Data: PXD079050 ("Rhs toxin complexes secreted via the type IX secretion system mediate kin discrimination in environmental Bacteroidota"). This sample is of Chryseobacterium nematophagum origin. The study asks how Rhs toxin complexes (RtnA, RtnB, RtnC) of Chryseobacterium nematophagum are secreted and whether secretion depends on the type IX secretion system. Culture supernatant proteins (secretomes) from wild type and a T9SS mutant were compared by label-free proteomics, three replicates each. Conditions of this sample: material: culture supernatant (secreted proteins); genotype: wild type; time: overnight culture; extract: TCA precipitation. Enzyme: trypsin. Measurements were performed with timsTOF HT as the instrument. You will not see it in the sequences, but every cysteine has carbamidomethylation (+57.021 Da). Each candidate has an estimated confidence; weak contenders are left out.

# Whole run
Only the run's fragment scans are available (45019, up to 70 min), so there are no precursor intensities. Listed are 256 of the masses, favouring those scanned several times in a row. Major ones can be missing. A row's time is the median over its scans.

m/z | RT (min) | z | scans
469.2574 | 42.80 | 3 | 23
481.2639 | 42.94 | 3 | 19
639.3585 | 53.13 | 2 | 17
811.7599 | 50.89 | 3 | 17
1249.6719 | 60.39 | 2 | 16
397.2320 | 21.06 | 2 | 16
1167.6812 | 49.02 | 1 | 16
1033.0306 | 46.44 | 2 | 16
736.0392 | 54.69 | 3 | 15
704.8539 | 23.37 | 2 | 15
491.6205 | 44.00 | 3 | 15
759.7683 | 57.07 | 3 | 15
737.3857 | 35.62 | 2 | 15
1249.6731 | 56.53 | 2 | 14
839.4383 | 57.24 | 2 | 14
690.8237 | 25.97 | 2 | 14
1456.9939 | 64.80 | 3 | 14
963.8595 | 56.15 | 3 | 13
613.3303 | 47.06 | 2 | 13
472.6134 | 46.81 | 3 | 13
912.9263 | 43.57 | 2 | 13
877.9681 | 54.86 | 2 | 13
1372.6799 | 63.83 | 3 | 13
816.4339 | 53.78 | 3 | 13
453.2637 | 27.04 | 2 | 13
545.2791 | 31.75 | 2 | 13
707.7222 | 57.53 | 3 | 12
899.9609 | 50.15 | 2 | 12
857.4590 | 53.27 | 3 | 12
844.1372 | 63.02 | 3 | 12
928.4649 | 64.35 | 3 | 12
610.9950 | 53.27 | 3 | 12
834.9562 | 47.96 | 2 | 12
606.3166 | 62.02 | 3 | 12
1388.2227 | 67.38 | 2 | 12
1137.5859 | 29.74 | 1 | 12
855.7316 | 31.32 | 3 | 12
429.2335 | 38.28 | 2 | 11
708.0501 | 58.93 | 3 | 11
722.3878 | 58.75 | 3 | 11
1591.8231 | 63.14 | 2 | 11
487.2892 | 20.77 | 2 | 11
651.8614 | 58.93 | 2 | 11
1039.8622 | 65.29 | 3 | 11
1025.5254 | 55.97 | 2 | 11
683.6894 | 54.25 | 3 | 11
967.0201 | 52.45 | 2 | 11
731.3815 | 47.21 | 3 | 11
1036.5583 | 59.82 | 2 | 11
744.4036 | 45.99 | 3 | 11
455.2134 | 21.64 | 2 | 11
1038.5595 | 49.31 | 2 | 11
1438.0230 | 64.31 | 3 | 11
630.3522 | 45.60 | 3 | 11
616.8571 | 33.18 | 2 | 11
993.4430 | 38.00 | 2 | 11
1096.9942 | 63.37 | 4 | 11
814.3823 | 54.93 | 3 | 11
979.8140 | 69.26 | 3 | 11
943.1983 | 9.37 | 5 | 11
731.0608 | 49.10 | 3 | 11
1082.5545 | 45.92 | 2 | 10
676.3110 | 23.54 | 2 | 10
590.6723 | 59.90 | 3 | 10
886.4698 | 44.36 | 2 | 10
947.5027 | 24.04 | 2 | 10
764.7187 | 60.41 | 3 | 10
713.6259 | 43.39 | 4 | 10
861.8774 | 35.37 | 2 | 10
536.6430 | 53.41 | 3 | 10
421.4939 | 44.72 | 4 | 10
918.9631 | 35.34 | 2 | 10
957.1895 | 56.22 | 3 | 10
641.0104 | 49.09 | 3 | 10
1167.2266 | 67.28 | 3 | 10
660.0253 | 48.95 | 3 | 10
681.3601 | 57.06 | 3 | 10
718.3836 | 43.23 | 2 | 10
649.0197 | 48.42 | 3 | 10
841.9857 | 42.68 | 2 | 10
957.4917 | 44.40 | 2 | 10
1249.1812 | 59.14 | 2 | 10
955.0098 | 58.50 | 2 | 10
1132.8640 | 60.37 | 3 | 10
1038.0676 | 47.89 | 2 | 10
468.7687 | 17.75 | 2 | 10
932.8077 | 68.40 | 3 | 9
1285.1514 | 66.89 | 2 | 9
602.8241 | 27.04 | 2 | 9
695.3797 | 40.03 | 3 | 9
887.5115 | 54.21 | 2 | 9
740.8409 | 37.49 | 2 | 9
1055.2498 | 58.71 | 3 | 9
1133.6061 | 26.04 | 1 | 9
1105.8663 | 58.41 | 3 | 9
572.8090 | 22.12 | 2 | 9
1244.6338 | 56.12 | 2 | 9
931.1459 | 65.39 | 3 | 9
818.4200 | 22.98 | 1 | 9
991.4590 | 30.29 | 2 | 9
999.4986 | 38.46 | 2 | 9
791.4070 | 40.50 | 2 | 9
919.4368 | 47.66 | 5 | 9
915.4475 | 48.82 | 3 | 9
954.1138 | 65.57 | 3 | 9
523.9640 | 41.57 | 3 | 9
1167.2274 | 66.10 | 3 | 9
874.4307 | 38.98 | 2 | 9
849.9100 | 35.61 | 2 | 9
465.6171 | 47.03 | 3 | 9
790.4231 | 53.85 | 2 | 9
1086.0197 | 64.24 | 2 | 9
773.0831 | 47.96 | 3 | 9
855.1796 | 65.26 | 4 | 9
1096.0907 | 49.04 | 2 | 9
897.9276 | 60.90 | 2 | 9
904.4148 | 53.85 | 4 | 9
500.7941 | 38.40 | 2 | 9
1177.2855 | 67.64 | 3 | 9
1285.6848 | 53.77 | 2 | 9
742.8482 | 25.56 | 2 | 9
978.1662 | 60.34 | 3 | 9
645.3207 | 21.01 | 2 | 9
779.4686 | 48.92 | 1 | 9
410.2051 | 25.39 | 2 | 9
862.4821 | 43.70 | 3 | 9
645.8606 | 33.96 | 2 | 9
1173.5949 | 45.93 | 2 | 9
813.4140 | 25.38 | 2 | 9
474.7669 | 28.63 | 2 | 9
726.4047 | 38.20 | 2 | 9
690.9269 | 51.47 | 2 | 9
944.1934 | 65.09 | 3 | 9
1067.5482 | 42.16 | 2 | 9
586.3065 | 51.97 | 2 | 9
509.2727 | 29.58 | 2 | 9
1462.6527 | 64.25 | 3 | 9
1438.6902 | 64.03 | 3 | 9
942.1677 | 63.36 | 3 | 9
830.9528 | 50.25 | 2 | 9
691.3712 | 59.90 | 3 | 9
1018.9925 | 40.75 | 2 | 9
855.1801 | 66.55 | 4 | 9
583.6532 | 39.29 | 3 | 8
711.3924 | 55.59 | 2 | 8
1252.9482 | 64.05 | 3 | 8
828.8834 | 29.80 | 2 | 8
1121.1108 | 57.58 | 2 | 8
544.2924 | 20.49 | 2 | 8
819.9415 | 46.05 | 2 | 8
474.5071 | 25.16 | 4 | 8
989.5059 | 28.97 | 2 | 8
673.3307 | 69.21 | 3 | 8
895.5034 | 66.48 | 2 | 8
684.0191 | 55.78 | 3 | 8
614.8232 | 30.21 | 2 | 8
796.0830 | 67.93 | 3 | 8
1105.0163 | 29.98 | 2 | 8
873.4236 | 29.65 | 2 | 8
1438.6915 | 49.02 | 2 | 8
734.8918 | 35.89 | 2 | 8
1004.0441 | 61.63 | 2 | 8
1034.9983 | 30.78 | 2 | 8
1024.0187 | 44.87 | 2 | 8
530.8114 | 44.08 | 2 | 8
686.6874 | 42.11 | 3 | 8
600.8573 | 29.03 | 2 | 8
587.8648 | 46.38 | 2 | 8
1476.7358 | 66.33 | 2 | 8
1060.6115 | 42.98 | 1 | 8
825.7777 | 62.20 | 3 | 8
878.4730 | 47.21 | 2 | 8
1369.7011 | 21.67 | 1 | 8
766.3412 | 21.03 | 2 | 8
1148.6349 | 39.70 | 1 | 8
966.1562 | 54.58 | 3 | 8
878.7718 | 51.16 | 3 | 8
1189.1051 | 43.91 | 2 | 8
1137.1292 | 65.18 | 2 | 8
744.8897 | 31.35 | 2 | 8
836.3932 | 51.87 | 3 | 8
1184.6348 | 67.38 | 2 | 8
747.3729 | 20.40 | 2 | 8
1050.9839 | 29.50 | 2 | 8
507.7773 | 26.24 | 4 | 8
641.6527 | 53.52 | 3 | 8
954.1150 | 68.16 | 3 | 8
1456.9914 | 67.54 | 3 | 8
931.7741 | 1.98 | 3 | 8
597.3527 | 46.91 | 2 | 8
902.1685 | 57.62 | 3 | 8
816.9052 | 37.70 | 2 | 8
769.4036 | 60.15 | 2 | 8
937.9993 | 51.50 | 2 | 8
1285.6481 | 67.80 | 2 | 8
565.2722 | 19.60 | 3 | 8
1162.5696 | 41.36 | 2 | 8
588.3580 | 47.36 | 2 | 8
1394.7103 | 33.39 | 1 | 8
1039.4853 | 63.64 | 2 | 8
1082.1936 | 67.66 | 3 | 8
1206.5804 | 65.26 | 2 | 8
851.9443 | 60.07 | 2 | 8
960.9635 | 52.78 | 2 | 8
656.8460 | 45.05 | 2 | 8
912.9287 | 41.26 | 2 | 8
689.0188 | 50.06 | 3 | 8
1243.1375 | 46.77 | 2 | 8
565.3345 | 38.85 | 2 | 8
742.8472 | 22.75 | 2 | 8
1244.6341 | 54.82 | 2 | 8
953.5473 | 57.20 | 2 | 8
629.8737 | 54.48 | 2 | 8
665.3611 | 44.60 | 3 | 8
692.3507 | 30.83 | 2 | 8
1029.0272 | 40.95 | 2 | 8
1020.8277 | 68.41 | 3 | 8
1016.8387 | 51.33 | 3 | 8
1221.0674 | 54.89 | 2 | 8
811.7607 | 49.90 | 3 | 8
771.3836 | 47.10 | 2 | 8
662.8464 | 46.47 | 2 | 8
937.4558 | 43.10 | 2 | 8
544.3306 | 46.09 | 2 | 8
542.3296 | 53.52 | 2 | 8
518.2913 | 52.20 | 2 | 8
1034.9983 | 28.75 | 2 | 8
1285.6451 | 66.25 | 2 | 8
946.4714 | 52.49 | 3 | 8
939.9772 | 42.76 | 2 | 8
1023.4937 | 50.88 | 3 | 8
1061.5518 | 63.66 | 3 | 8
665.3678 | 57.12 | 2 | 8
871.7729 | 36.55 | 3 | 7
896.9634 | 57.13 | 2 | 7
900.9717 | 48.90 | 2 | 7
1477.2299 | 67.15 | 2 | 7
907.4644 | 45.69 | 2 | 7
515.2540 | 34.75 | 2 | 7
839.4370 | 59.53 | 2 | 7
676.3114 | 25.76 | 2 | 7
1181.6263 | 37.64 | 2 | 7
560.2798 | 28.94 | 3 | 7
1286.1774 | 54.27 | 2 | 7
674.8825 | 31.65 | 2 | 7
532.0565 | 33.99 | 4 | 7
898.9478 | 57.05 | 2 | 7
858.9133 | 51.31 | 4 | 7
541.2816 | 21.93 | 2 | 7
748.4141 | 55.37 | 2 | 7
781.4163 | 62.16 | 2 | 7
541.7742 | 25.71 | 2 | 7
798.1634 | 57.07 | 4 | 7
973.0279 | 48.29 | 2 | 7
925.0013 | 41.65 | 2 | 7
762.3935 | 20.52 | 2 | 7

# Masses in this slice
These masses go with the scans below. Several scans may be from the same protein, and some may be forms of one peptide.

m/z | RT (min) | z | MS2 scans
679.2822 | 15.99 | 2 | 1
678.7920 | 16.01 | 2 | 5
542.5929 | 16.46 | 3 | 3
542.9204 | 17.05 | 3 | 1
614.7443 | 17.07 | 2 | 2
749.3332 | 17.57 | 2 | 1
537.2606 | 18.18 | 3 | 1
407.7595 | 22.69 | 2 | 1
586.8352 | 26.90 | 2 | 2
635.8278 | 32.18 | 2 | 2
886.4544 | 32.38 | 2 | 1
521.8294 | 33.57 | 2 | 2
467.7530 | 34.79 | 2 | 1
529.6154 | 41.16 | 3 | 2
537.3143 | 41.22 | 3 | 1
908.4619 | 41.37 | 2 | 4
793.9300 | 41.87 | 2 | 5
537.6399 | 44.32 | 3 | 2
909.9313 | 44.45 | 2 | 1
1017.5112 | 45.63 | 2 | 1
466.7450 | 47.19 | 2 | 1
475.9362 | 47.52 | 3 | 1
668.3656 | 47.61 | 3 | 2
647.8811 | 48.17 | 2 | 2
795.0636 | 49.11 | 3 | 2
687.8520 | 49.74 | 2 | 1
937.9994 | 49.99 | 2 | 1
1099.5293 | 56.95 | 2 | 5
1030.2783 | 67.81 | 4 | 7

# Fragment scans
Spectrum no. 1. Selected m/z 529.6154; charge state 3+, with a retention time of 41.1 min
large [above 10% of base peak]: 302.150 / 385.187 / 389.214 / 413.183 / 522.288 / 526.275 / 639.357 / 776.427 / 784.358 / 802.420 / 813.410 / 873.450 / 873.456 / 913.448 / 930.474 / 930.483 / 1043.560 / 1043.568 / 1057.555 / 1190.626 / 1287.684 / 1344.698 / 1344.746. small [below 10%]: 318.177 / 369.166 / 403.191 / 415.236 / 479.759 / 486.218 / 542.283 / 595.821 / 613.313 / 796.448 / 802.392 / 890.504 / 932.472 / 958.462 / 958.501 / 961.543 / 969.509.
Peptide candidates:
1. IEGPFLGAYIHAGNK | 99%
From: Elongation factor Ts (tsf, A0A3M7L7Q4)
Identified fragments:
| m/z | ion |
|---|---|
| 302.15 | internal GPF |
| 318.18 | y3 |
| 389.21 | y4 |
| 415.24 | internal GPFL |
| 522.29 | y10++ |
| 526.28 | y5 |
| 595.82 | y11++ |
| 639.36 | y6 |
| 802.42 | y7 |
| 873.46 | y8 |
| 913.45 | y9-NH3 |
| 930.47 | b9-H2O |
| 930.48 | y9 |
| 1043.56 | y10 |
| 1190.63 | y11 |
| 1287.68 | y12 |
| 1344.70 | y13 |

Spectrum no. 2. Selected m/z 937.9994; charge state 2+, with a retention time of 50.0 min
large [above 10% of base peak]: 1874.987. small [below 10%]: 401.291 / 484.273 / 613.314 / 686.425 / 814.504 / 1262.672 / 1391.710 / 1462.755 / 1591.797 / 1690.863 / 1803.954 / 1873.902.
Peptide candidates:
1. ALVEAEGDFEKAVDILR | 99%
From: Elongation factor Ts (tsf, A0A3M7L7Q4)
Identified fragments:
| m/z | ion |
|---|---|
| 401.29 | y3 |
| 484.27 | b5 |
| 613.31 | b6 |
| 686.43 | y6 |
| 814.50 | y7 |
| 1262.67 | y11 |
| 1391.71 | y12 |
| 1462.76 | y13 |
| 1591.80 | y14 |
| 1690.86 | y15 |
| 1803.95 | y16 |
| 1874.99 | precursor |

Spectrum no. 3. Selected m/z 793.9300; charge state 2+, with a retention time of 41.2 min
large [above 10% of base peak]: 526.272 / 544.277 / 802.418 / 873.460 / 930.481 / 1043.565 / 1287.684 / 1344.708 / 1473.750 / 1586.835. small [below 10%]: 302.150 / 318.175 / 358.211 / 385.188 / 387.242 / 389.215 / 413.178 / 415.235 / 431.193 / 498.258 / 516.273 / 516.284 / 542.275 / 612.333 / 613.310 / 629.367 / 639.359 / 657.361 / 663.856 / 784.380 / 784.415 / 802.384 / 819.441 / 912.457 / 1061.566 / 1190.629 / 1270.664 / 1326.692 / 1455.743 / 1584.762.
The same neutral mass as scan 1, in a different charge state and at about the same time. Recurring here: that scan's y6, y7, y8, y9, y10, y11, y12 and y13.
Peptide candidates:
1. IEGPFLGAYIHAGNK | 90%
From: Elongation factor Ts (tsf, A0A3M7L7Q4)
Identified fragments:
| m/z | ion |
|---|---|
| 302.15 | internal GPF |
| 318.18 | y3 |
| 358.21 | internal PFL |
| 389.22 | y4 |
| 415.24 | internal GPFL |
| 431.19 | internal EGPF |
| 516.28 | a5 |
| 526.27 | y5 |
| 544.28 | b5 |
| 629.37 | a6 |
| 639.36 | y6 |
| 657.36 | b6 |
| 802.42 | y7 |
| 873.46 | y8 |
| 930.48 | y9 |
| 1043.57 | y10 |
| 1061.57 | b10 |
| 1190.63 | y11 |
| 1270.66 | y12-NH3 |
| 1287.68 | y12 |
| 1326.69 | b13 |
| 1344.71 | y13 |
| 1455.74 | y14-H2O |
| 1473.75 | y14 |
| 1586.84 | precursor |

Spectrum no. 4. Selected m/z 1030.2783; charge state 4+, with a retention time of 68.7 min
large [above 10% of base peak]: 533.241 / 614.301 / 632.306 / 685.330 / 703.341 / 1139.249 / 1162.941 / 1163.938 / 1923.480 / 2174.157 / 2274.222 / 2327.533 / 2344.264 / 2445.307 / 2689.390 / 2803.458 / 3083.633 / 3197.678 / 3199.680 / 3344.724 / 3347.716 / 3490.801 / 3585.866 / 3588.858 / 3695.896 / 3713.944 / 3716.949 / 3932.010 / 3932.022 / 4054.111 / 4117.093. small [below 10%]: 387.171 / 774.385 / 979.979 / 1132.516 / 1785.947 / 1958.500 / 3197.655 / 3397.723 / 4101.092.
Peptide candidates:
1. SVSMQVAAM(ox)NPIALDETAVSQETIDKELEIERELLTK | 90%
From: Elongation factor Ts (tsf, A0A3M7L7Q4)
Identified fragments:
| m/z | ion |
|---|---|
| 387.17 | b4-H2O |
| 533.24 | b5 |
| 614.30 | b6-H2O |
| 632.31 | b6 |
| 685.33 | b7-H2O |
| 703.34 | b7 |
| 774.39 | b8 |
| 1132.52 | b11 |
| 1139.25 | y30+++ |
| 1162.94 | y31+++ |
| 2174.16 | y18 |
| 2344.26 | y20 |
| 2445.31 | y21 |
| 2689.39 | y23 |
| 3083.63 | y27 |
| 3197.68 | y28 |
| 3344.72 | y29 |
| 3397.72 | y30-H2O |
| 3585.87 | y32 |
| 3695.90 | y33-H2O |
| 3713.94 | y33 |
| 3932.01 | y35 |

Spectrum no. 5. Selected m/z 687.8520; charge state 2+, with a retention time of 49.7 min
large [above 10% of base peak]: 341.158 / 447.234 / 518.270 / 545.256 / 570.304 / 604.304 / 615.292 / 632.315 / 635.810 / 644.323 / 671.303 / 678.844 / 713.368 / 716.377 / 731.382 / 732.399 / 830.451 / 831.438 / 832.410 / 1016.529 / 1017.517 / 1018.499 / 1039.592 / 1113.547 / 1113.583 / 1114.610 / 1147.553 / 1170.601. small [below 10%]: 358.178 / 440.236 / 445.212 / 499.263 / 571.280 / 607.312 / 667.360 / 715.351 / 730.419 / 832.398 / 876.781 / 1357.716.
Peptide candidates:
1. GFGPWVVNAWNK | 99%
From: Alpha-amylase (D1632_16095, A0A3M7LA46)
Identified fragments:
| m/z | ion |
|---|---|
| 341.16 | b4-H2O |
| 447.23 | y3 |
| 499.26 | internal WVVN |
| 518.27 | y4 |
| 615.29 | y5-NH3 |
| 632.32 | y5 |
| 644.32 | b6 |
| 667.36 | internal PWVVNA |
| 678.84 | precursor-H2O++ |
| 731.38 | y6 |
| 830.45 | y7 |
| 1016.53 | y8 |
| 1113.58 | y9 |
| 1170.60 | y10 |

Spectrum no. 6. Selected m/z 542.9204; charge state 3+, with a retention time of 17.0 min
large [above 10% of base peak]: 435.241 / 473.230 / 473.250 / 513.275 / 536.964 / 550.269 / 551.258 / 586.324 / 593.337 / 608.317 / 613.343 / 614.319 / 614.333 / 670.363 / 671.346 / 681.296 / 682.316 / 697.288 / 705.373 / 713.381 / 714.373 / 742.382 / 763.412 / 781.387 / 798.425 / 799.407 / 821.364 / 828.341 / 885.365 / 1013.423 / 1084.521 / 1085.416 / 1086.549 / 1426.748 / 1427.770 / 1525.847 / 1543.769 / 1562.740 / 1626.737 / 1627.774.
Peptide candidates:
1. LRN(deam)QTGAGMM(ox)DCKK | 40%
2. LRNQ(deam)TGAGM(ox)MDCKK | 30%
3. LRN(deam)QTGAGM(ox)MDCKK | 30%
These differ only in where the modification sits.
From: Elongation factor Ts (tsf, A0A3M7L7Q4)
Identified fragments under the best match:
| m/z | ion |
|---|---|
| 435.24 | y3 |
| 513.28 | b4 |
| 550.27 | y4 |
| 614.32 | b5 |
| 671.35 | b6 |
| 697.29 | y5 |
| 742.38 | b7 |
| 781.39 | b8-H2O |
| 799.41 | b8 |
| 821.36 | y7-CH4SO |
| 828.34 | y6 |
| 885.37 | y7 |
| 1013.42 | y9 |
| 1626.74 | precursor |

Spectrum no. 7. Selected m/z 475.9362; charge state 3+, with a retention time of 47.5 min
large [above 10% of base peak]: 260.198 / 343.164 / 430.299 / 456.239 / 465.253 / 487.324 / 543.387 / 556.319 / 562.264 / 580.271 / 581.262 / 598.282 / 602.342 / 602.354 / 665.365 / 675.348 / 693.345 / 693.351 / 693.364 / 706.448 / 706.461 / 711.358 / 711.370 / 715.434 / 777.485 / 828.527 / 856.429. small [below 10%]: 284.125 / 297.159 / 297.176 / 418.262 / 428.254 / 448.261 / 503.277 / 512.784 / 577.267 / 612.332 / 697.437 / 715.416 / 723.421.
Peptide candidates:
1. EGKPAN(deam)IIDNILK | 95%
From: Elongation factor Ts (tsf, A0A3M7L7Q4)
Identified fragments:
| m/z | ion |
|---|---|
| 260.20 | y2 |
| 284.13 | internal PAN(deam) |
| 297.16 | b3-H2O |
| 343.16 | internal IDN |
| 465.25 | b5-H2O |
| 487.32 | y4 |
| 556.32 | y10++ |
| 580.27 | b6-H2O |
| 581.26 | b6-NH3 |
| 598.28 | b6 |
| 602.35 | y5 |
| 693.35 | b7-H2O |
| 697.44 | y6-H2O |
| 711.37 | b7 |
| 715.43 | y6 |
| 828.53 | y7 |

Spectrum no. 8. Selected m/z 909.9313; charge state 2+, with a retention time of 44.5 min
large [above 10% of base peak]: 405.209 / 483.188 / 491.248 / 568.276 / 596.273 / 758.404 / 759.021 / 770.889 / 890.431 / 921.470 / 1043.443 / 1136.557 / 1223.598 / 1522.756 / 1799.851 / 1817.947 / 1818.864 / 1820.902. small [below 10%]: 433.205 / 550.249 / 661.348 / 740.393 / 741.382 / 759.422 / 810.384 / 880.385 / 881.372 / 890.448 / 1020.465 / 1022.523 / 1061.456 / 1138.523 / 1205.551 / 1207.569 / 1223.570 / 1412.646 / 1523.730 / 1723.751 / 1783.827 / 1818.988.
Peptide candidates:
1. YDFGLSNTYPGLTNEK | 99%
From: PorT family protein (D1632_06770, A0A3M7L980)
Identified fragments:
| m/z | ion |
|---|---|
| 483.19 | b4 |
| 491.25 | y4 |
| 568.28 | a5 |
| 596.27 | b5 |
| 661.35 | y6 |
| 740.39 | y7-H2O |
| 741.38 | y7-NH3 |
| 758.40 | y7 |
| 770.89 | y14++ |
| 880.39 | b8-H2O |
| 881.37 | b8-NH3 |
| 921.47 | y8 |
| 1022.52 | y9 |
| 1043.44 | b9-H2O |
| 1061.46 | b9 |
| 1136.56 | y10 |
| 1223.60 | y11 |
| 1412.65 | b13-NH3 |
| 1522.76 | y14-H2O |
| 1523.73 | y14-NH3 |
| 1818.86 | precursor |

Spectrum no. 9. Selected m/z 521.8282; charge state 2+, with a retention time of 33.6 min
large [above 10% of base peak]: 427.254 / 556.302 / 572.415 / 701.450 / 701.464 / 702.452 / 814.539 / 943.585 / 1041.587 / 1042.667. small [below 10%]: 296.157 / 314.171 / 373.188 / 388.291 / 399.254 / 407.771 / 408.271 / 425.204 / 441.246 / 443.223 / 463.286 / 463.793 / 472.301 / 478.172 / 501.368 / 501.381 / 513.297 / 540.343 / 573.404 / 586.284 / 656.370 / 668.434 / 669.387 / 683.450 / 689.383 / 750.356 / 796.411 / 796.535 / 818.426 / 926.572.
Peptide candidates:
1. VELEALIKK | 99%
From: Alpha-amylase (D1632_16095, A0A3M7LA46)
Identified fragments:
| m/z | ion |
|---|---|
| 314.17 | internal LEA |
| 388.29 | y3 |
| 399.25 | y7-NH3++ |
| 407.77 | y7++ |
| 427.25 | internal LEAL |
| 463.29 | y8-H2O++ |
| 472.30 | y8++ |
| 501.38 | y4 |
| 572.42 | y5 |
| 683.45 | y6-H2O |
| 701.45 | y6 |
| 796.54 | y7-H2O |
| 814.54 | y7 |
| 926.57 | y8-NH3 |
| 943.59 | y8 |

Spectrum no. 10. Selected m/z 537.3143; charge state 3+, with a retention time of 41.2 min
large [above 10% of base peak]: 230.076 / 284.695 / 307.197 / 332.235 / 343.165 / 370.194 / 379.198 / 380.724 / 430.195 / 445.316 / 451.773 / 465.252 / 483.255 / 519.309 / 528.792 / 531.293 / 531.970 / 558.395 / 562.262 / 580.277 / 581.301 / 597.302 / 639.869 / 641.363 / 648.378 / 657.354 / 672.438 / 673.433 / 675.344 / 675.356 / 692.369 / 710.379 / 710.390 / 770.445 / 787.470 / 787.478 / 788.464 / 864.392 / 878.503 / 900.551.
Peptide candidates:
1. EGKPANIIDNILKGK | 99%
From: Elongation factor Ts (tsf, A0A3M7L7Q4)
Identified fragments:
| m/z | ion |
|---|---|
| 230.08 | internal DN |
| 332.24 | y3 |
| 445.32 | y4 |
| 465.25 | b5-H2O |
| 483.26 | b5 |
| 558.40 | y5 |
| 580.28 | b6-NH3 |
| 597.30 | b6 |
| 639.87 | b12++ |
| 648.38 | y12++ |
| 672.44 | y6 |
| 692.37 | b7-H2O |
| 710.38 | b7 |
| 770.45 | y7-NH3 |
| 787.47 | y7 |
| 900.55 | y8 |

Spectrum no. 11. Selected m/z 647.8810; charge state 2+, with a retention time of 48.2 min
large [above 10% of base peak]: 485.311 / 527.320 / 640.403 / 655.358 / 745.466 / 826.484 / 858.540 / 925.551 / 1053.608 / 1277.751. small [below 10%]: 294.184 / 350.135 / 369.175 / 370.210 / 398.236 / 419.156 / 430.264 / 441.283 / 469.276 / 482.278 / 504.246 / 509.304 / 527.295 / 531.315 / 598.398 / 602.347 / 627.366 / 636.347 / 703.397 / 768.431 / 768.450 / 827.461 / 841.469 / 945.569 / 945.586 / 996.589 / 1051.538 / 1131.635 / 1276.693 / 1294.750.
Peptide candidates:
1. AGIGAVWLPPVSK | 99%
From: Alpha-amylase (D1632_16095, A0A3M7LA46)
Identified fragments:
| m/z | ion |
|---|---|
| 294.18 | internal PPV |
| 370.21 | b5 |
| 430.26 | y4 |
| 441.28 | a6 |
| 469.28 | b6 |
| 509.30 | y5-H2O |
| 527.32 | y5 |
| 627.37 | a7 |
| 640.40 | y6 |
| 655.36 | b7 |
| 768.43 | b8 |
| 826.48 | y7 |
| 925.55 | y8 |
| 996.59 | y9 |
| 1053.61 | y10 |
| 1294.75 | precursor |
Probably co-isolated: YGESIFIPLGAK, charge 2, m/z 647.85; its peaks: b3 350.14, y5 485.31, y7 745.47, y8 858.54, y11 1131.64

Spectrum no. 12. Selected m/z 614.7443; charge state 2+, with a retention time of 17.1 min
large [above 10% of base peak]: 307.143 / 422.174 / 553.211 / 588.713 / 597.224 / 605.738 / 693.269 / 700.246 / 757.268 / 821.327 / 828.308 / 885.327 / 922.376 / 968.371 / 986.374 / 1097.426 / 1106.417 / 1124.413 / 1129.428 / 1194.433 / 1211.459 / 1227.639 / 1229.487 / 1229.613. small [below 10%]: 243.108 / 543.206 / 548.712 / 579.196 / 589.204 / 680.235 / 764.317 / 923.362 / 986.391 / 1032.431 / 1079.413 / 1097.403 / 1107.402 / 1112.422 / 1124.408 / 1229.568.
Peptide candidates:
1. NQTGAGM(ox)MDCK | 90%
2. NQTGAGMM(ox)DCK | 5%
These differ only in where the modification sits.
From: Elongation factor Ts (tsf, A0A3M7L7Q4)
Identified fragments under the best match:
| m/z | ion |
|---|---|
| 243.11 | b2 |
| 307.14 | y2 |
| 422.17 | y3 |
| 548.71 | y10-H2O++ |
| 553.21 | y4 |
| 605.74 | precursor-H2O++ |
| 693.27 | y6-CH4SO |
| 700.25 | y5 |
| 757.27 | y6 |
| 821.33 | y8-CH4SO |
| 828.31 | y7 |
| 885.33 | y8 |
| 922.38 | y9-CH4SO |
| 968.37 | y9-H2O |
| 986.37 | y9 |
| 1097.40 | y10-NH3 |

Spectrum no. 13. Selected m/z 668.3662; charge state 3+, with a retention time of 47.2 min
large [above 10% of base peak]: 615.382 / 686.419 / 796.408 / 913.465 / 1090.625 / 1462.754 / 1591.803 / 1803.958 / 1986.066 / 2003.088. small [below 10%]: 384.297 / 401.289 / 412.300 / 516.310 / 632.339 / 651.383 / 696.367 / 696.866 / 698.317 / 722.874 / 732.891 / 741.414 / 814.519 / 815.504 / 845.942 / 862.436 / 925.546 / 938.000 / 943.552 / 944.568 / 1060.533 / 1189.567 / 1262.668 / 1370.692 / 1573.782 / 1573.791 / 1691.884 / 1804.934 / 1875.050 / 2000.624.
Relative to scan 2, this peptide measures about 128.09 Da heavier. The peaks in common include scan 2's y3, y6, y7, y11, y13, y14 and y16. Moved by the same mass: scan 2's b6 to 741.41 (b7 here).
Peptide candidates:
1. KALVEAEGDFEKAVDILR | 99%
From: Elongation factor Ts (tsf, A0A3M7L7Q4)
Identified fragments:
| m/z | ion |
|---|---|
| 384.30 | a4 |
| 401.29 | y3 |
| 412.30 | b4 |
| 516.31 | y4 |
| 615.38 | y5 |
| 686.42 | y6 |
| 696.37 | y12++ |
| 696.87 | y12++ M+1 |
| 722.87 | y13-H2O++ |
| 741.41 | b7 |
| 796.41 | y14++ |
| 814.52 | y7 |
| 845.94 | y15++ |
| 913.47 | b9 |
| 925.55 | y8-H2O |
| 938.00 | y17++ |
| 943.55 | y8 |
| 1060.53 | b10 |
| 1090.63 | y9 |
| 1189.57 | b11 |
| 1262.67 | y11 |
| 1370.69 | b13-H2O |
| 1462.75 | y13 |
| 1573.78 | y14-H2O |
| 1591.80 | y14 |
| 1803.96 | y16 |
| 2003.09 | precursor |

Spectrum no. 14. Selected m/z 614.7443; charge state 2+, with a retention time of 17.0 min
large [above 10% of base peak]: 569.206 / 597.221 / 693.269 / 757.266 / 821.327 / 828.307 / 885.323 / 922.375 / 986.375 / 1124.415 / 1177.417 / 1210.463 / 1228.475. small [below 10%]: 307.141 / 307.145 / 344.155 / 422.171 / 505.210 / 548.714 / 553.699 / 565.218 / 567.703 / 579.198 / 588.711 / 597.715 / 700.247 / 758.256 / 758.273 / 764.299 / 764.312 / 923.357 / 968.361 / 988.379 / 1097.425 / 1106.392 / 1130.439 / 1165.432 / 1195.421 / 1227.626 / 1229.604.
The same precursor as scan 12 and at about the same time. A modification may sit on another residue here, which would move the fragments between the two sites. Shared peaks include that scan's y2, y3, y5, y6, y7, y8 and y9.
Peptide candidates:
1. NQTGAGMM(ox)DCK | 95%
From: Elongation factor Ts (tsf, A0A3M7L7Q4)
Identified fragments:
| m/z | ion |
|---|---|
| 307.15 | y2 |
| 344.16 | b3 |
| 422.17 | y3 |
| 505.21 | y4-CH4SO |
| 548.71 | y10-H2O++ |
| 569.21 | y4 |
| 693.27 | y6-CH4SO |
| 700.25 | y5 |
| 757.27 | y6 |
| 758.27 | y6 M+1 |
| 764.31 | y7-CH4SO |
| 821.33 | y8-CH4SO |
| 828.31 | y7 |
| 885.32 | y8 |
| 922.38 | y9-CH4SO |
| 968.36 | y9-H2O |
| 986.38 | y9 |
| 1228.48 | precursor |

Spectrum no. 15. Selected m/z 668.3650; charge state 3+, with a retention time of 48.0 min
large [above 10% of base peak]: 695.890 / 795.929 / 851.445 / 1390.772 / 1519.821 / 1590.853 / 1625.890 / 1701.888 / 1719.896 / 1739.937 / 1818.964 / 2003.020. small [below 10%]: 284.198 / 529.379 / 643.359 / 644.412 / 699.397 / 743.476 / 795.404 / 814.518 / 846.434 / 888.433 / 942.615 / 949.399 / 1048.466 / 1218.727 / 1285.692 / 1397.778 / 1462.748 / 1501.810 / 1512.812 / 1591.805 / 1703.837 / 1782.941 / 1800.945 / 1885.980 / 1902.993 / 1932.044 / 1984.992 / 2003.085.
Compared with scan 2, this peptide measures about 128.09 Da heavier. Moved by the same mass: that scan's y3 to 529.38 (y4 here), y6 to 814.52 (y7 here), y7 to 942.62 (y8 here), y11 to 1390.77 (y12 here), y12 to 1519.82 (y13 here).
Peptide candidates:
1. ALVEAEGDFEKAVDILRK | 99%
From: Elongation factor Ts (tsf, A0A3M7L7Q4)
Identified fragments:
| m/z | ion |
|---|---|
| 284.20 | b3 |
| 529.38 | y4 |
| 644.41 | y5 |
| 695.89 | y12++ |
| 743.48 | y6 |
| 795.93 | y14++ |
| 814.52 | y7 |
| 851.45 | y15-H2O++ |
| 942.62 | y8 |
| 1218.73 | y10 |
| 1390.77 | y12 |
| 1501.81 | y13-H2O |
| 1519.82 | y13 |
| 1590.85 | y14 |
| 1701.89 | y15-H2O |
| 1719.90 | y15 |
| 1800.95 | y16-H2O |
| 1818.96 | y16 |
| 1932.04 | y17 |
| 2003.09 | precursor |

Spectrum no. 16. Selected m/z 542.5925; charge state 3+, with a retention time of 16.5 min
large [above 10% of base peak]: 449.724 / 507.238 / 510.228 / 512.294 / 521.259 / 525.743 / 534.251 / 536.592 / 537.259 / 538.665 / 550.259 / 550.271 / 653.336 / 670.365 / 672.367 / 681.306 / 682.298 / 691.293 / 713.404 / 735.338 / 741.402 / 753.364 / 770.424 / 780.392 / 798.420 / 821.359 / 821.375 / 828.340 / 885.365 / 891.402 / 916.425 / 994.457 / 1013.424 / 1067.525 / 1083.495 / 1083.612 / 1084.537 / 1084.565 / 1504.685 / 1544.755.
Peptide candidates:
1. LRNQTGAGM(ox)MDCKK | 85%
2. LRNQTGAGMM(ox)DCKK | 15%
These differ only in where the modification sits.
From: Elongation factor Ts (tsf, A0A3M7L7Q4)
Identified fragments under the best match:
| m/z | ion |
|---|---|
| 512.29 | b4 |
| 521.26 | precursor-CH4SO+++ |
| 536.59 | precursor-H2O+++ |
| 550.27 | y4 |
| 653.34 | b6-NH3 |
| 670.37 | b6 |
| 681.31 | y5 |
| 713.40 | a7 |
| 741.40 | b7 |
| 770.42 | a8 |
| 798.42 | b8 |
| 828.34 | y6 |
| 885.37 | y7 |
| 1013.42 | y9 |

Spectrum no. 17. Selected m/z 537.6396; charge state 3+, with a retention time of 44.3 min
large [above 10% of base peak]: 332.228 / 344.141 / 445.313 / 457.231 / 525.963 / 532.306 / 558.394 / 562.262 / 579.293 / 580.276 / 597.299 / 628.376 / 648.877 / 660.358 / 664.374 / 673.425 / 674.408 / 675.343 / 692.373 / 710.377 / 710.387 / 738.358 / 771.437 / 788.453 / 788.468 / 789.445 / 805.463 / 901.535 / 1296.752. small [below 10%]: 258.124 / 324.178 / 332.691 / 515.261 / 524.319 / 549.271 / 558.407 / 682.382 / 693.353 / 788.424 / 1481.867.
Against scan 10, this peptide measures about 0.98 Da heavier. Recurring here: scan 10's b6, b7, y3, y4 and y5. Shifted by that mass, divided by the ion's charge: scan 10's y6 to 673.43, y7 to 788.45, y8 to 901.54, y12++ to 648.88.
Peptide candidates:
1. EGKPANIIDN(deam)ILKGK | 99%
From: Elongation factor Ts (tsf, A0A3M7L7Q4)
Identified fragments:
| m/z | ion |
|---|---|
| 332.23 | y3 |
| 445.31 | y4 |
| 457.23 | internal IIDN(deam) |
| 558.39 | y5 |
| 579.29 | b6-H2O |
| 580.28 | b6-NH3 |
| 597.30 | b6 |
| 648.88 | y12++ |
| 673.43 | y6 |
| 692.37 | b7-H2O |
| 693.35 | b7-NH3 |
| 710.39 | b7 |
| 788.45 | y7 |
| 805.46 | b8-H2O |
| 901.54 | y8 |
| 1296.75 | y12 |
| 1481.87 | y14 |

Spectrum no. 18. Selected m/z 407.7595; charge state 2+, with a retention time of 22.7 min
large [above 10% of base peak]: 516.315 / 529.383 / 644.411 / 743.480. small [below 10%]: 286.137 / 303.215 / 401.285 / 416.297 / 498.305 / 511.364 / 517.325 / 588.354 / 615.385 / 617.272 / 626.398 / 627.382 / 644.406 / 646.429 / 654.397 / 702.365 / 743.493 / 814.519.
Relative to scan 15, the neutral mass is about 1188.57 Da lighter. Recurring here: that scan's y4, y5 and y6.
Peptide candidates:
1. AVDILRK | 99%
From: Elongation factor Ts (tsf, A0A3M7L7Q4)
Identified fragments:
| m/z | ion |
|---|---|
| 286.14 | b3 |
| 303.22 | y2 |
| 416.30 | y3 |
| 498.31 | internal DILR |
| 529.38 | y4 |
| 626.40 | y5-H2O |
| 627.38 | y5-NH3 |
| 644.41 | y5 |
| 743.48 | y6 |
| 814.52 | precursor |

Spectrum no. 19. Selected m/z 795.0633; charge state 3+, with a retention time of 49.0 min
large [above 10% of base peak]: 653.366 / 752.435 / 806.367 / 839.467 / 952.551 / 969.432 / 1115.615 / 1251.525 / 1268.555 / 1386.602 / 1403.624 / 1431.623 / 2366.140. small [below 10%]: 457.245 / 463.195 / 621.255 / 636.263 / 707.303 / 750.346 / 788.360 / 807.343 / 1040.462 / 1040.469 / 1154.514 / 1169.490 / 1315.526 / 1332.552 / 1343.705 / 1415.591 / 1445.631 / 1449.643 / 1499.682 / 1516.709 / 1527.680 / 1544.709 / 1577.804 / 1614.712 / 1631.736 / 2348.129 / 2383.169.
Peptide candidates:
1. GKDGYDAVYANNYLSVPVYFK | 99%
From: PorT family protein (D1632_06770, A0A3M7L980)
Identified fragments:
| m/z | ion |
|---|---|
| 457.25 | y3 |
| 463.20 | internal YANN |
| 636.26 | b6 |
| 653.37 | y5 |
| 707.30 | b7 |
| 752.44 | y6 |
| 788.36 | b8-H2O |
| 806.37 | b8 |
| 839.47 | y7 |
| 952.55 | y8 |
| 969.43 | b9 |
| 1040.47 | b10 |
| 1115.62 | y9 |
| 1154.51 | b11 |
| 1251.53 | b12-NH3 |
| 1268.56 | b12 |
| 1343.71 | y11 |
| 1403.62 | a13 |
| 1431.62 | b13 |
| 1516.71 | a14 |
| 1527.68 | b14-NH3 |
| 1544.71 | b14 |
| 1577.80 | y13 |
| 1614.71 | b15-NH3 |
| 1631.74 | b15 |
| 2383.17 | precursor |

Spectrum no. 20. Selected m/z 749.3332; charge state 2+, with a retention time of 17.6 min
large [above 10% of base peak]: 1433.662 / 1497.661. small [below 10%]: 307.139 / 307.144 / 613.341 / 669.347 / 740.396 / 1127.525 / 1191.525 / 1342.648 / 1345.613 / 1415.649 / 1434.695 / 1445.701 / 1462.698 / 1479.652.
Peptide candidates:
1. LRNQTGAGMM(ox)DCK | 35%
2. LRNQTGAGM(ox)MDCK | 20%
3. none of these | 45%
These differ only in where the modification sits.
From: Elongation factor Ts (tsf, A0A3M7L7Q4), if the peptide is right
Identified fragments under the best match:
| m/z | ion |
|---|---|
| 307.14 | y2 |
| 613.34 | b5 |
| 1127.53 | b11-CH4SO |
| 1191.53 | b11 |
| 1497.66 | precursor |

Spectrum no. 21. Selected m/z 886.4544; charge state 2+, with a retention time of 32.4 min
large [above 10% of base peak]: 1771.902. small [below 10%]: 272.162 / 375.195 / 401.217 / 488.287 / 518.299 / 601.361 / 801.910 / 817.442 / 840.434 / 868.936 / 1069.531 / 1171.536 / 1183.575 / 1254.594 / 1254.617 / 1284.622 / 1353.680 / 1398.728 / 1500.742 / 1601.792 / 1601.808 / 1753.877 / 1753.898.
Peptide candidates:
1. AVTFVANHDTDIINNK | 99%
From: Alpha-amylase (D1632_16095, A0A3M7LA46)
Identified fragments:
| m/z | ion |
|---|---|
| 272.16 | b3 |
| 375.20 | y3 |
| 401.22 | b4-H2O |
| 488.29 | y4 |
| 518.30 | b5 |
| 601.36 | y5 |
| 817.44 | y7 |
| 840.43 | b8 |
| 1069.53 | y9 |
| 1171.54 | b11 |
| 1183.58 | y10 |
| 1254.62 | y11 |
| 1284.62 | b12 |
| 1353.68 | y12 |
| 1500.74 | y13 |
| 1601.79 | y14 |
| 1771.90 | precursor |

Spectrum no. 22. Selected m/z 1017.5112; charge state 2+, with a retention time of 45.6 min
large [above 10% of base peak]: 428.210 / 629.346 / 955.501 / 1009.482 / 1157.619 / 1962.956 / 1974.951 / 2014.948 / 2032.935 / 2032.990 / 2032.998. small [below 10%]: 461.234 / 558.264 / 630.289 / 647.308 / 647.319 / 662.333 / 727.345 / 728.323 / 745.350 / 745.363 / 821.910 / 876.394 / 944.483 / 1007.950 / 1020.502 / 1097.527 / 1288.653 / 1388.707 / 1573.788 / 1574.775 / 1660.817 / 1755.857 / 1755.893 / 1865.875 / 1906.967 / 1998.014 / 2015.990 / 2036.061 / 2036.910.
Peptide candidates:
1. VKIQCPPNSYSIWSINQ | 90%
From: Alpha-amylase (D1632_16095, A0A3M7LA46)
Identified fragments:
| m/z | ion |
|---|---|
| 461.23 | y4 |
| 629.35 | b5 |
| 630.29 | y5-NH3 |
| 647.32 | y5 |
| 821.91 | b14-H2O++ |
| 944.48 | b16++ |
| 1097.53 | y9 |
| 1573.79 | b13 |
| 1660.82 | b14 |
| 1755.89 | b15-H2O |

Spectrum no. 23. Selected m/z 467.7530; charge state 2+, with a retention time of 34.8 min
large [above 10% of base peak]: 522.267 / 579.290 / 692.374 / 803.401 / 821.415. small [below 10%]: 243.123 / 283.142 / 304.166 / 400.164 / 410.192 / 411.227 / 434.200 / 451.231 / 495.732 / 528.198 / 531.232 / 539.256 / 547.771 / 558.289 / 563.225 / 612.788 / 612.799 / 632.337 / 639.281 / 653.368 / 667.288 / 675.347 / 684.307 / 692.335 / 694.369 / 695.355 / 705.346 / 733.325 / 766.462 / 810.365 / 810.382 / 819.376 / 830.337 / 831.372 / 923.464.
Peptide candidates:
1. IEIGAFER | 99%
From: Elongation factor Ts (tsf, A0A3M7L7Q4)
Identified fragments:
| m/z | ion |
|---|---|
| 434.20 | y3-NH3 |
| 451.23 | y3 |
| 522.27 | y4 |
| 579.29 | y5 |
| 675.35 | y6-NH3 |
| 692.37 | y6 |
| 803.40 | y7-H2O |
| 821.42 | y7 |

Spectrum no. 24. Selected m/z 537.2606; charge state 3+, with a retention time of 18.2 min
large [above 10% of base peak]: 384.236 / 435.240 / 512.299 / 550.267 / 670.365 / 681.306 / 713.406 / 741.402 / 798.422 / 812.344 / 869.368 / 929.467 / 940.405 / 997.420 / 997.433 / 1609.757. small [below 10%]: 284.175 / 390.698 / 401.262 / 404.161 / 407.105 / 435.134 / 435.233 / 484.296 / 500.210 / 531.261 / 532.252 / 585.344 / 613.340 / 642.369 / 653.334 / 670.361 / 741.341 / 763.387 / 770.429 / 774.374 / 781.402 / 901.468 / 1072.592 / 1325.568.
Relative to scan 16, the neutral mass is about 16.00 Da lighter. Recurring here: that scan's b4, b6, b7, b8, y4 and y5. Shifted by that mass: that scan's y6 to 812.34, y7 to 869.37, y9 to 997.43.
Peptide candidates:
1. LRNQTGAGMMDCKK | 98%
From: Elongation factor Ts (tsf, A0A3M7L7Q4)
Identified fragments:
| m/z | ion |
|---|---|
| 384.24 | b3 |
| 404.16 | internal DCK |
| 407.11 | internal MDC |
| 435.24 | y3 |
| 512.30 | b4 |
| 531.26 | precursor-H2O+++ |
| 532.25 | y4-H2O |
| 550.27 | y4 |
| 585.34 | a5 |
| 613.34 | b5 |
| 642.37 | a6 |
| 653.33 | b6-NH3 |
| 670.37 | b6 |
| 681.31 | y5 |
| 713.41 | a7 |
| 741.40 | b7 |
| 770.43 | a8 |
| 781.40 | b8-NH3 |
| 798.42 | b8 |
| 812.34 | y6 |
| 869.37 | y7 |
| 901.47 | a9 |
| 929.47 | b9 |
| 940.41 | y8 |
| 997.43 | y9 |
| 1609.76 | precursor |

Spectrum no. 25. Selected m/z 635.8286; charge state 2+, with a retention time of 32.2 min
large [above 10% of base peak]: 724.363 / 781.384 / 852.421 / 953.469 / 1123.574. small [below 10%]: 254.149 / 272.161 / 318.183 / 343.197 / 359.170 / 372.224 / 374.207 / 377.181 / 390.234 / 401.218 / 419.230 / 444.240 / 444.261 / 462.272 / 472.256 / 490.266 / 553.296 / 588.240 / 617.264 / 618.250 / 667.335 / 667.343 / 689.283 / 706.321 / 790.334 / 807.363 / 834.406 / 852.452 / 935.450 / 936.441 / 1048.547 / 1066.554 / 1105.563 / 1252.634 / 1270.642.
Peptide candidates:
1. FGITAGGNYSGVK | 99%
From: PorT family protein (D1632_06770, A0A3M7L980)
Identified fragments:
| m/z | ion |
|---|---|
| 254.15 | internal GIT-H2O |
| 272.16 | internal GIT |
| 318.18 | b3 |
| 343.20 | internal GITA |
| 372.22 | y4-H2O |
| 390.23 | y4 |
| 401.22 | b4-H2O |
| 419.23 | b4 |
| 462.27 | a5 |
| 472.26 | b5-H2O |
| 490.27 | b5 |
| 553.30 | y5 |
| 667.34 | y6 |
| 724.36 | y7 |
| 781.38 | y8 |
| 834.41 | y9-H2O |
| 852.42 | y9 |
| 935.45 | y10-H2O |
| 936.44 | y10-NH3 |
| 953.47 | y10 |
| 1048.55 | y11-H2O |
| 1066.55 | y11 |
| 1105.56 | y12-H2O |
| 1123.57 | y12 |
| 1270.64 | precursor |

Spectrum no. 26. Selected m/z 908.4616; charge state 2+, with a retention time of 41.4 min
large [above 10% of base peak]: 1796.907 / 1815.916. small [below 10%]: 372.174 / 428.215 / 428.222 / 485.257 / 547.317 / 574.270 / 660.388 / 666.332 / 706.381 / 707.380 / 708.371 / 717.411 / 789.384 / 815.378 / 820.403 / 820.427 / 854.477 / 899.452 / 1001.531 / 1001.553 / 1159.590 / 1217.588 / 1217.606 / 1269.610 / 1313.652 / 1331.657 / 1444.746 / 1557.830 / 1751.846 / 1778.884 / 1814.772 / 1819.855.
Peptide candidates:
1. EELLNTDFHGITVAEK | 99%
From: Elongation factor Ts (tsf, A0A3M7L7Q4)
Identified fragments:
| m/z | ion |
|---|---|
| 372.17 | b3 |
| 485.26 | b4 |
| 547.32 | y5 |
| 660.39 | y6 |
| 666.33 | y12++ |
| 717.41 | y7 |
| 815.38 | b7 |
| 854.48 | y8 |
| 899.45 | precursor-H2O++ |
| 1001.53 | y9 |
| 1217.61 | y11 |
| 1269.61 | b11 |
| 1313.65 | y12-H2O |
| 1331.66 | y12 |
| 1444.75 | y13 |
| 1557.83 | y14 |
| 1815.92 | precursor |

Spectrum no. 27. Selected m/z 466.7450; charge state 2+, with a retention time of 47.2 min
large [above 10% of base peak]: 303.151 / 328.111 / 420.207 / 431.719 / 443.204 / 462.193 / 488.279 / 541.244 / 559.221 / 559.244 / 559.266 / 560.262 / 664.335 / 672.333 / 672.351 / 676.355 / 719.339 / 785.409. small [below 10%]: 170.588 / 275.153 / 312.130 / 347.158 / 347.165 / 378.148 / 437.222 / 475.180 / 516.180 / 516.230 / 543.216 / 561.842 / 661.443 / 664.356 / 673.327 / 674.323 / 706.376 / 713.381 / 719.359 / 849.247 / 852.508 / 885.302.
Peptide candidates: none found

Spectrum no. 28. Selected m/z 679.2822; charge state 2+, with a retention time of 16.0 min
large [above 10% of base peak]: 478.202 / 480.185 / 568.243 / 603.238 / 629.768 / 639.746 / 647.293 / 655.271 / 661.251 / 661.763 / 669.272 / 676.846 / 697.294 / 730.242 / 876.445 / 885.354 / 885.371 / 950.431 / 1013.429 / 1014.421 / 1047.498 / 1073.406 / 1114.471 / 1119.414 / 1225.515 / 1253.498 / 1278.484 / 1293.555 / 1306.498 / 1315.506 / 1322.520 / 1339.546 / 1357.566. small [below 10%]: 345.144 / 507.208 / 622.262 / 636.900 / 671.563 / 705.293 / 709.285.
Peptide candidates:
1. NQ(deam)TGAGMM(ox)DCKK | 40%
2. none of these | 60%
From: Elongation factor Ts (tsf, A0A3M7L7Q4), if the peptide is right
Identified fragments:
| m/z | ion |
|---|---|
| 345.14 | b3 |
| 507.21 | y9++ |
| 622.26 | y11++ |
| 661.25 | b7 |
| 697.29 | y5 |
| 885.37 | y7 |
| 1013.43 | y9 |
| 1114.47 | y10 |
| 1225.52 | y11-H2O |
| 1357.57 | precursor |

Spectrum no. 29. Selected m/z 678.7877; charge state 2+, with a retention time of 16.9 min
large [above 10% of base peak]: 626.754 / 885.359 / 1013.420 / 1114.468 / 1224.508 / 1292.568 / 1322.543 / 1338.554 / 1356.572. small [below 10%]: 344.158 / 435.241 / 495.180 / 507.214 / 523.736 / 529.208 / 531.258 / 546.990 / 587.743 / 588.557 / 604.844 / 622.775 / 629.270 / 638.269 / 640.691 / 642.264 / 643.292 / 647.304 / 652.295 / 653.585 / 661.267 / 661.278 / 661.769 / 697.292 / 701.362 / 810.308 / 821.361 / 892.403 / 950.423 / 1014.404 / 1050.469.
Relative to scan 12, this peptide measures about 128.09 Da heavier. Shifted by that mass: that scan's y2 to 435.24 (y3 here), y6 to 885.36 (y7 here), y8 to 1013.42 (y9 here), y9 to 1114.47 (y10 here).
Peptide candidates:
1. NQTGAGMM(ox)DCKK | 80%
2. NQTGAGM(ox)MDCKK | 10%
These differ only in where the modification sits.
From: Elongation factor Ts (tsf, A0A3M7L7Q4)
Identified fragments under the best match:
| m/z | ion |
|---|---|
| 344.16 | b3 |
| 435.24 | y3 |
| 507.21 | y9++ |
| 642.26 | b7-H2O |
| 697.29 | y5 |
| 821.36 | y7-CH4SO |
| 885.36 | y7 |
| 892.40 | y8-CH4SO |
| 1013.42 | y9 |
| 1050.47 | y10-CH4SO |
| 1114.47 | y10 |
| 1224.51 | y11-H2O |
| 1356.57 | precursor |

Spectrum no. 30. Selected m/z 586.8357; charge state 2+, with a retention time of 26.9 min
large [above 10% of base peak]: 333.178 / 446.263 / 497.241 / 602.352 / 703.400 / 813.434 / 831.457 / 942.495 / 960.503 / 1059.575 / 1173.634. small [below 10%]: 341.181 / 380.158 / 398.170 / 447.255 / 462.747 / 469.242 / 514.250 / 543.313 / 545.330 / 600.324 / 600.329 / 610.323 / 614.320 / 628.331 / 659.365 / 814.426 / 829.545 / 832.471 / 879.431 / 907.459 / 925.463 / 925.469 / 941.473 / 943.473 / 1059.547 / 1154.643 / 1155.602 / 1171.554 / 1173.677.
Peptide candidates:
1. LVEQTGVIGEK | 99%
From: Elongation factor Ts (tsf, A0A3M7L7Q4)
Identified fragments:
| m/z | ion |
|---|---|
| 333.18 | y3 |
| 446.26 | y4 |
| 545.33 | y5 |
| 602.35 | y6 |
| 610.32 | b6-H2O |
| 628.33 | b6 |
| 703.40 | y7 |
| 814.43 | y8-NH3 |
| 831.46 | y8 |
| 942.50 | y9-H2O |
| 943.47 | y9-NH3 |
| 960.50 | y9 |
| 1059.58 | y10 |

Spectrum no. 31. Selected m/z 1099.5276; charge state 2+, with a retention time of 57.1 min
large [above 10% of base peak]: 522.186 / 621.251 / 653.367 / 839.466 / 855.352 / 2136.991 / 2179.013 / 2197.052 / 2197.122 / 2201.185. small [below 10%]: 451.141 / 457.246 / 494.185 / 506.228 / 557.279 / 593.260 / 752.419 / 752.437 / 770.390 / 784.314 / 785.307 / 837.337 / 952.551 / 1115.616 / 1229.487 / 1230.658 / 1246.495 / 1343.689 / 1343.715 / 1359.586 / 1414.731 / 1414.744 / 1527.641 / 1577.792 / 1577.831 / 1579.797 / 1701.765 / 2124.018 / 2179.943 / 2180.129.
Relative to scan 19, this peptide measures about 185.13 Da lighter. Shared peaks include that scan's y3, y5, y6, y7, y8, y9, y11 and y13. Shifted by that mass: that scan's b6 to 451.14 (b4 here), b7 to 522.19 (b5 here), b8 to 621.25 (b6 here), b9 to 784.31 (b7 here), b10 to 855.35 (b8 here).
Peptide candidates:
1. DGYDAVYANNYLSVPVYFK | 99%
From: PorT family protein (D1632_06770, A0A3M7L980)
Identified fragments:
| m/z | ion |
|---|---|
| 451.14 | b4 |
| 457.25 | y3 |
| 494.19 | a5 |
| 522.19 | b5 |
| 593.26 | a6 |
| 621.25 | b6 |
| 653.37 | y5 |
| 752.44 | y6 |
| 784.31 | b7 |
| 837.34 | b8-H2O |
| 839.47 | y7 |
| 855.35 | b8 |
| 952.55 | y8 |
| 1115.62 | y9 |
| 1229.49 | b11-NH3 |
| 1246.50 | b11 |
| 1343.69 | y11 |
| 1359.59 | b12 |
| 1414.73 | y12 |
| 1577.79 | y13 |

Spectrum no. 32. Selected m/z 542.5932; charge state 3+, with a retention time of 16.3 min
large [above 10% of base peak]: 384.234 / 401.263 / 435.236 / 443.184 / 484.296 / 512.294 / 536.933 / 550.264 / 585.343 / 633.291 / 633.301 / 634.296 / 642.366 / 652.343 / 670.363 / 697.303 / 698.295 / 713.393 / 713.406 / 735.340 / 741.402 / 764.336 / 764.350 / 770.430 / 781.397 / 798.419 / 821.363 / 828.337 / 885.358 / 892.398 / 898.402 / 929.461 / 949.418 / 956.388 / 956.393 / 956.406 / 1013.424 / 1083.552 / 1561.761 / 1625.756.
The same precursor as scan 16 and at about the same time. A modification may sit on another residue here, which would move the fragments between the two sites. Recurring here: that scan's b4, b6, b7, b8, y4, y6, y7 and y9.
Peptide candidates:
1. LRNQTGAGMM(ox)DCKK | 99%
From: Elongation factor Ts (tsf, A0A3M7L7Q4)
Identified fragments:
| m/z | ion |
|---|---|
| 384.23 | b3 |
| 435.24 | y3 |
| 443.18 | y7++ |
| 484.30 | a4 |
| 512.29 | b4 |
| 550.26 | y4 |
| 633.30 | y5-CH4SO |
| 642.37 | a6 |
| 652.34 | b6-H2O |
| 670.36 | b6 |
| 697.30 | y5 |
| 713.41 | a7 |
| 741.40 | b7 |
| 770.43 | a8 |
| 781.40 | b8-NH3 |
| 798.42 | b8 |
| 821.36 | y7-CH4SO |
| 828.34 | y6 |
| 885.36 | y7 |
| 892.40 | y8-CH4SO |
| 929.46 | b9 |
| 949.42 | y9-CH4SO |
| 956.41 | y8 |
| 1013.42 | y9 |
| 1625.76 | precursor |

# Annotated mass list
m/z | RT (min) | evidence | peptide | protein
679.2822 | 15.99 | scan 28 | NQ(deam)TGAGMM(ox)DCKK (only a guess) | tsf, if the peptide is right
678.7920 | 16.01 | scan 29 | NQTGAGMM(ox)DCKK (site uncertain) | tsf
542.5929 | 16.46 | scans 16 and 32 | LRNQTGAGMM(ox)DCKK | tsf
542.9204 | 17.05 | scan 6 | LRN(deam)QTGAGMM(ox)DCKK (site uncertain) | tsf
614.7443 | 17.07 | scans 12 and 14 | NQTGAGMM(ox)DCK | tsf
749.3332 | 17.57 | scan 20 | LRNQTGAGMM(ox)DCK (only a guess) | tsf, if the peptide is right
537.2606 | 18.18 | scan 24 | LRNQTGAGMMDCKK | tsf
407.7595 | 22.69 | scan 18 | AVDILRK | tsf
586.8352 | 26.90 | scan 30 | LVEQTGVIGEK | tsf
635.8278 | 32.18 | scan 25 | FGITAGGNYSGVK | PorT family protein (A0A3M7L980)
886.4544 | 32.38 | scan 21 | AVTFVANHDTDIINNK | Alpha-amylase (A0A3M7LA46)
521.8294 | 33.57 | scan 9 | VELEALIKK | Alpha-amylase (A0A3M7LA46)
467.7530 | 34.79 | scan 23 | IEIGAFER | tsf
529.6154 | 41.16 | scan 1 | IEGPFLGAYIHAGNK | tsf
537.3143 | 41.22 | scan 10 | EGKPANIIDNILKGK | tsf
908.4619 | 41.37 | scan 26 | EELLNTDFHGITVAEK | tsf
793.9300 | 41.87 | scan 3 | IEGPFLGAYIHAGNK | tsf
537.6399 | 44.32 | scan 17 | EGKPANIIDN(deam)ILKGK | tsf
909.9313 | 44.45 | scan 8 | YDFGLSNTYPGLTNEK | PorT family protein (A0A3M7L980)
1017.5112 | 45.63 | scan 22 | VKIQCPPNSYSIWSINQ | Alpha-amylase (A0A3M7LA46)
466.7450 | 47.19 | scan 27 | no label | -
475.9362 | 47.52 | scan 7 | EGKPAN(deam)IIDNILK | tsf
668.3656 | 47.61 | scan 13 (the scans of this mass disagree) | KALVEAEGDFEKAVDILR | tsf
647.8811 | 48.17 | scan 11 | AGIGAVWLPPVSK | Alpha-amylase (A0A3M7LA46)
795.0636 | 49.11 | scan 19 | GKDGYDAVYANNYLSVPVYFK | PorT family protein (A0A3M7L980)
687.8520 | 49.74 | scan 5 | GFGPWVVNAWNK | Alpha-amylase (A0A3M7LA46)
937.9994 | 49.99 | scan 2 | ALVEAEGDFEKAVDILR | tsf
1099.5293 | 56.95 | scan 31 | DGYDAVYANNYLSVPVYFK | PorT family protein (A0A3M7L980)
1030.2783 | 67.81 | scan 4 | SVSMQVAAM(ox)NPIALDETAVSQETIDKELEIERELLTK | tsf

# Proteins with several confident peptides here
- Scans 1, 2, 3, 4, 6, 7, 10, 12, 13, 14, 15, 16, 17, 18, 23, 24, 26, 29, 30 and 32: 14 peptides of Elongation factor Ts (tsf, A0A3M7L7Q4). These scans cover residues 12-43, 109-158 and 178-229 of its 273 residues. Scans 20 and 28 may belong here too.
- Scans 5, 9, 11, 21 and 22: 5 peptides of Alpha-amylase (D1632_16095, A0A3M7LA46). These scans cover residues 101-113, 148-156, 264-275, 338-353 and 464-480 of its 480 residues.
- Scans 8, 19, 25 and 31: 4 peptides of PorT family protein (D1632_06770, A0A3M7L980). These scans cover residues 27-39, 89-109 and 186-201 of its 222 residues.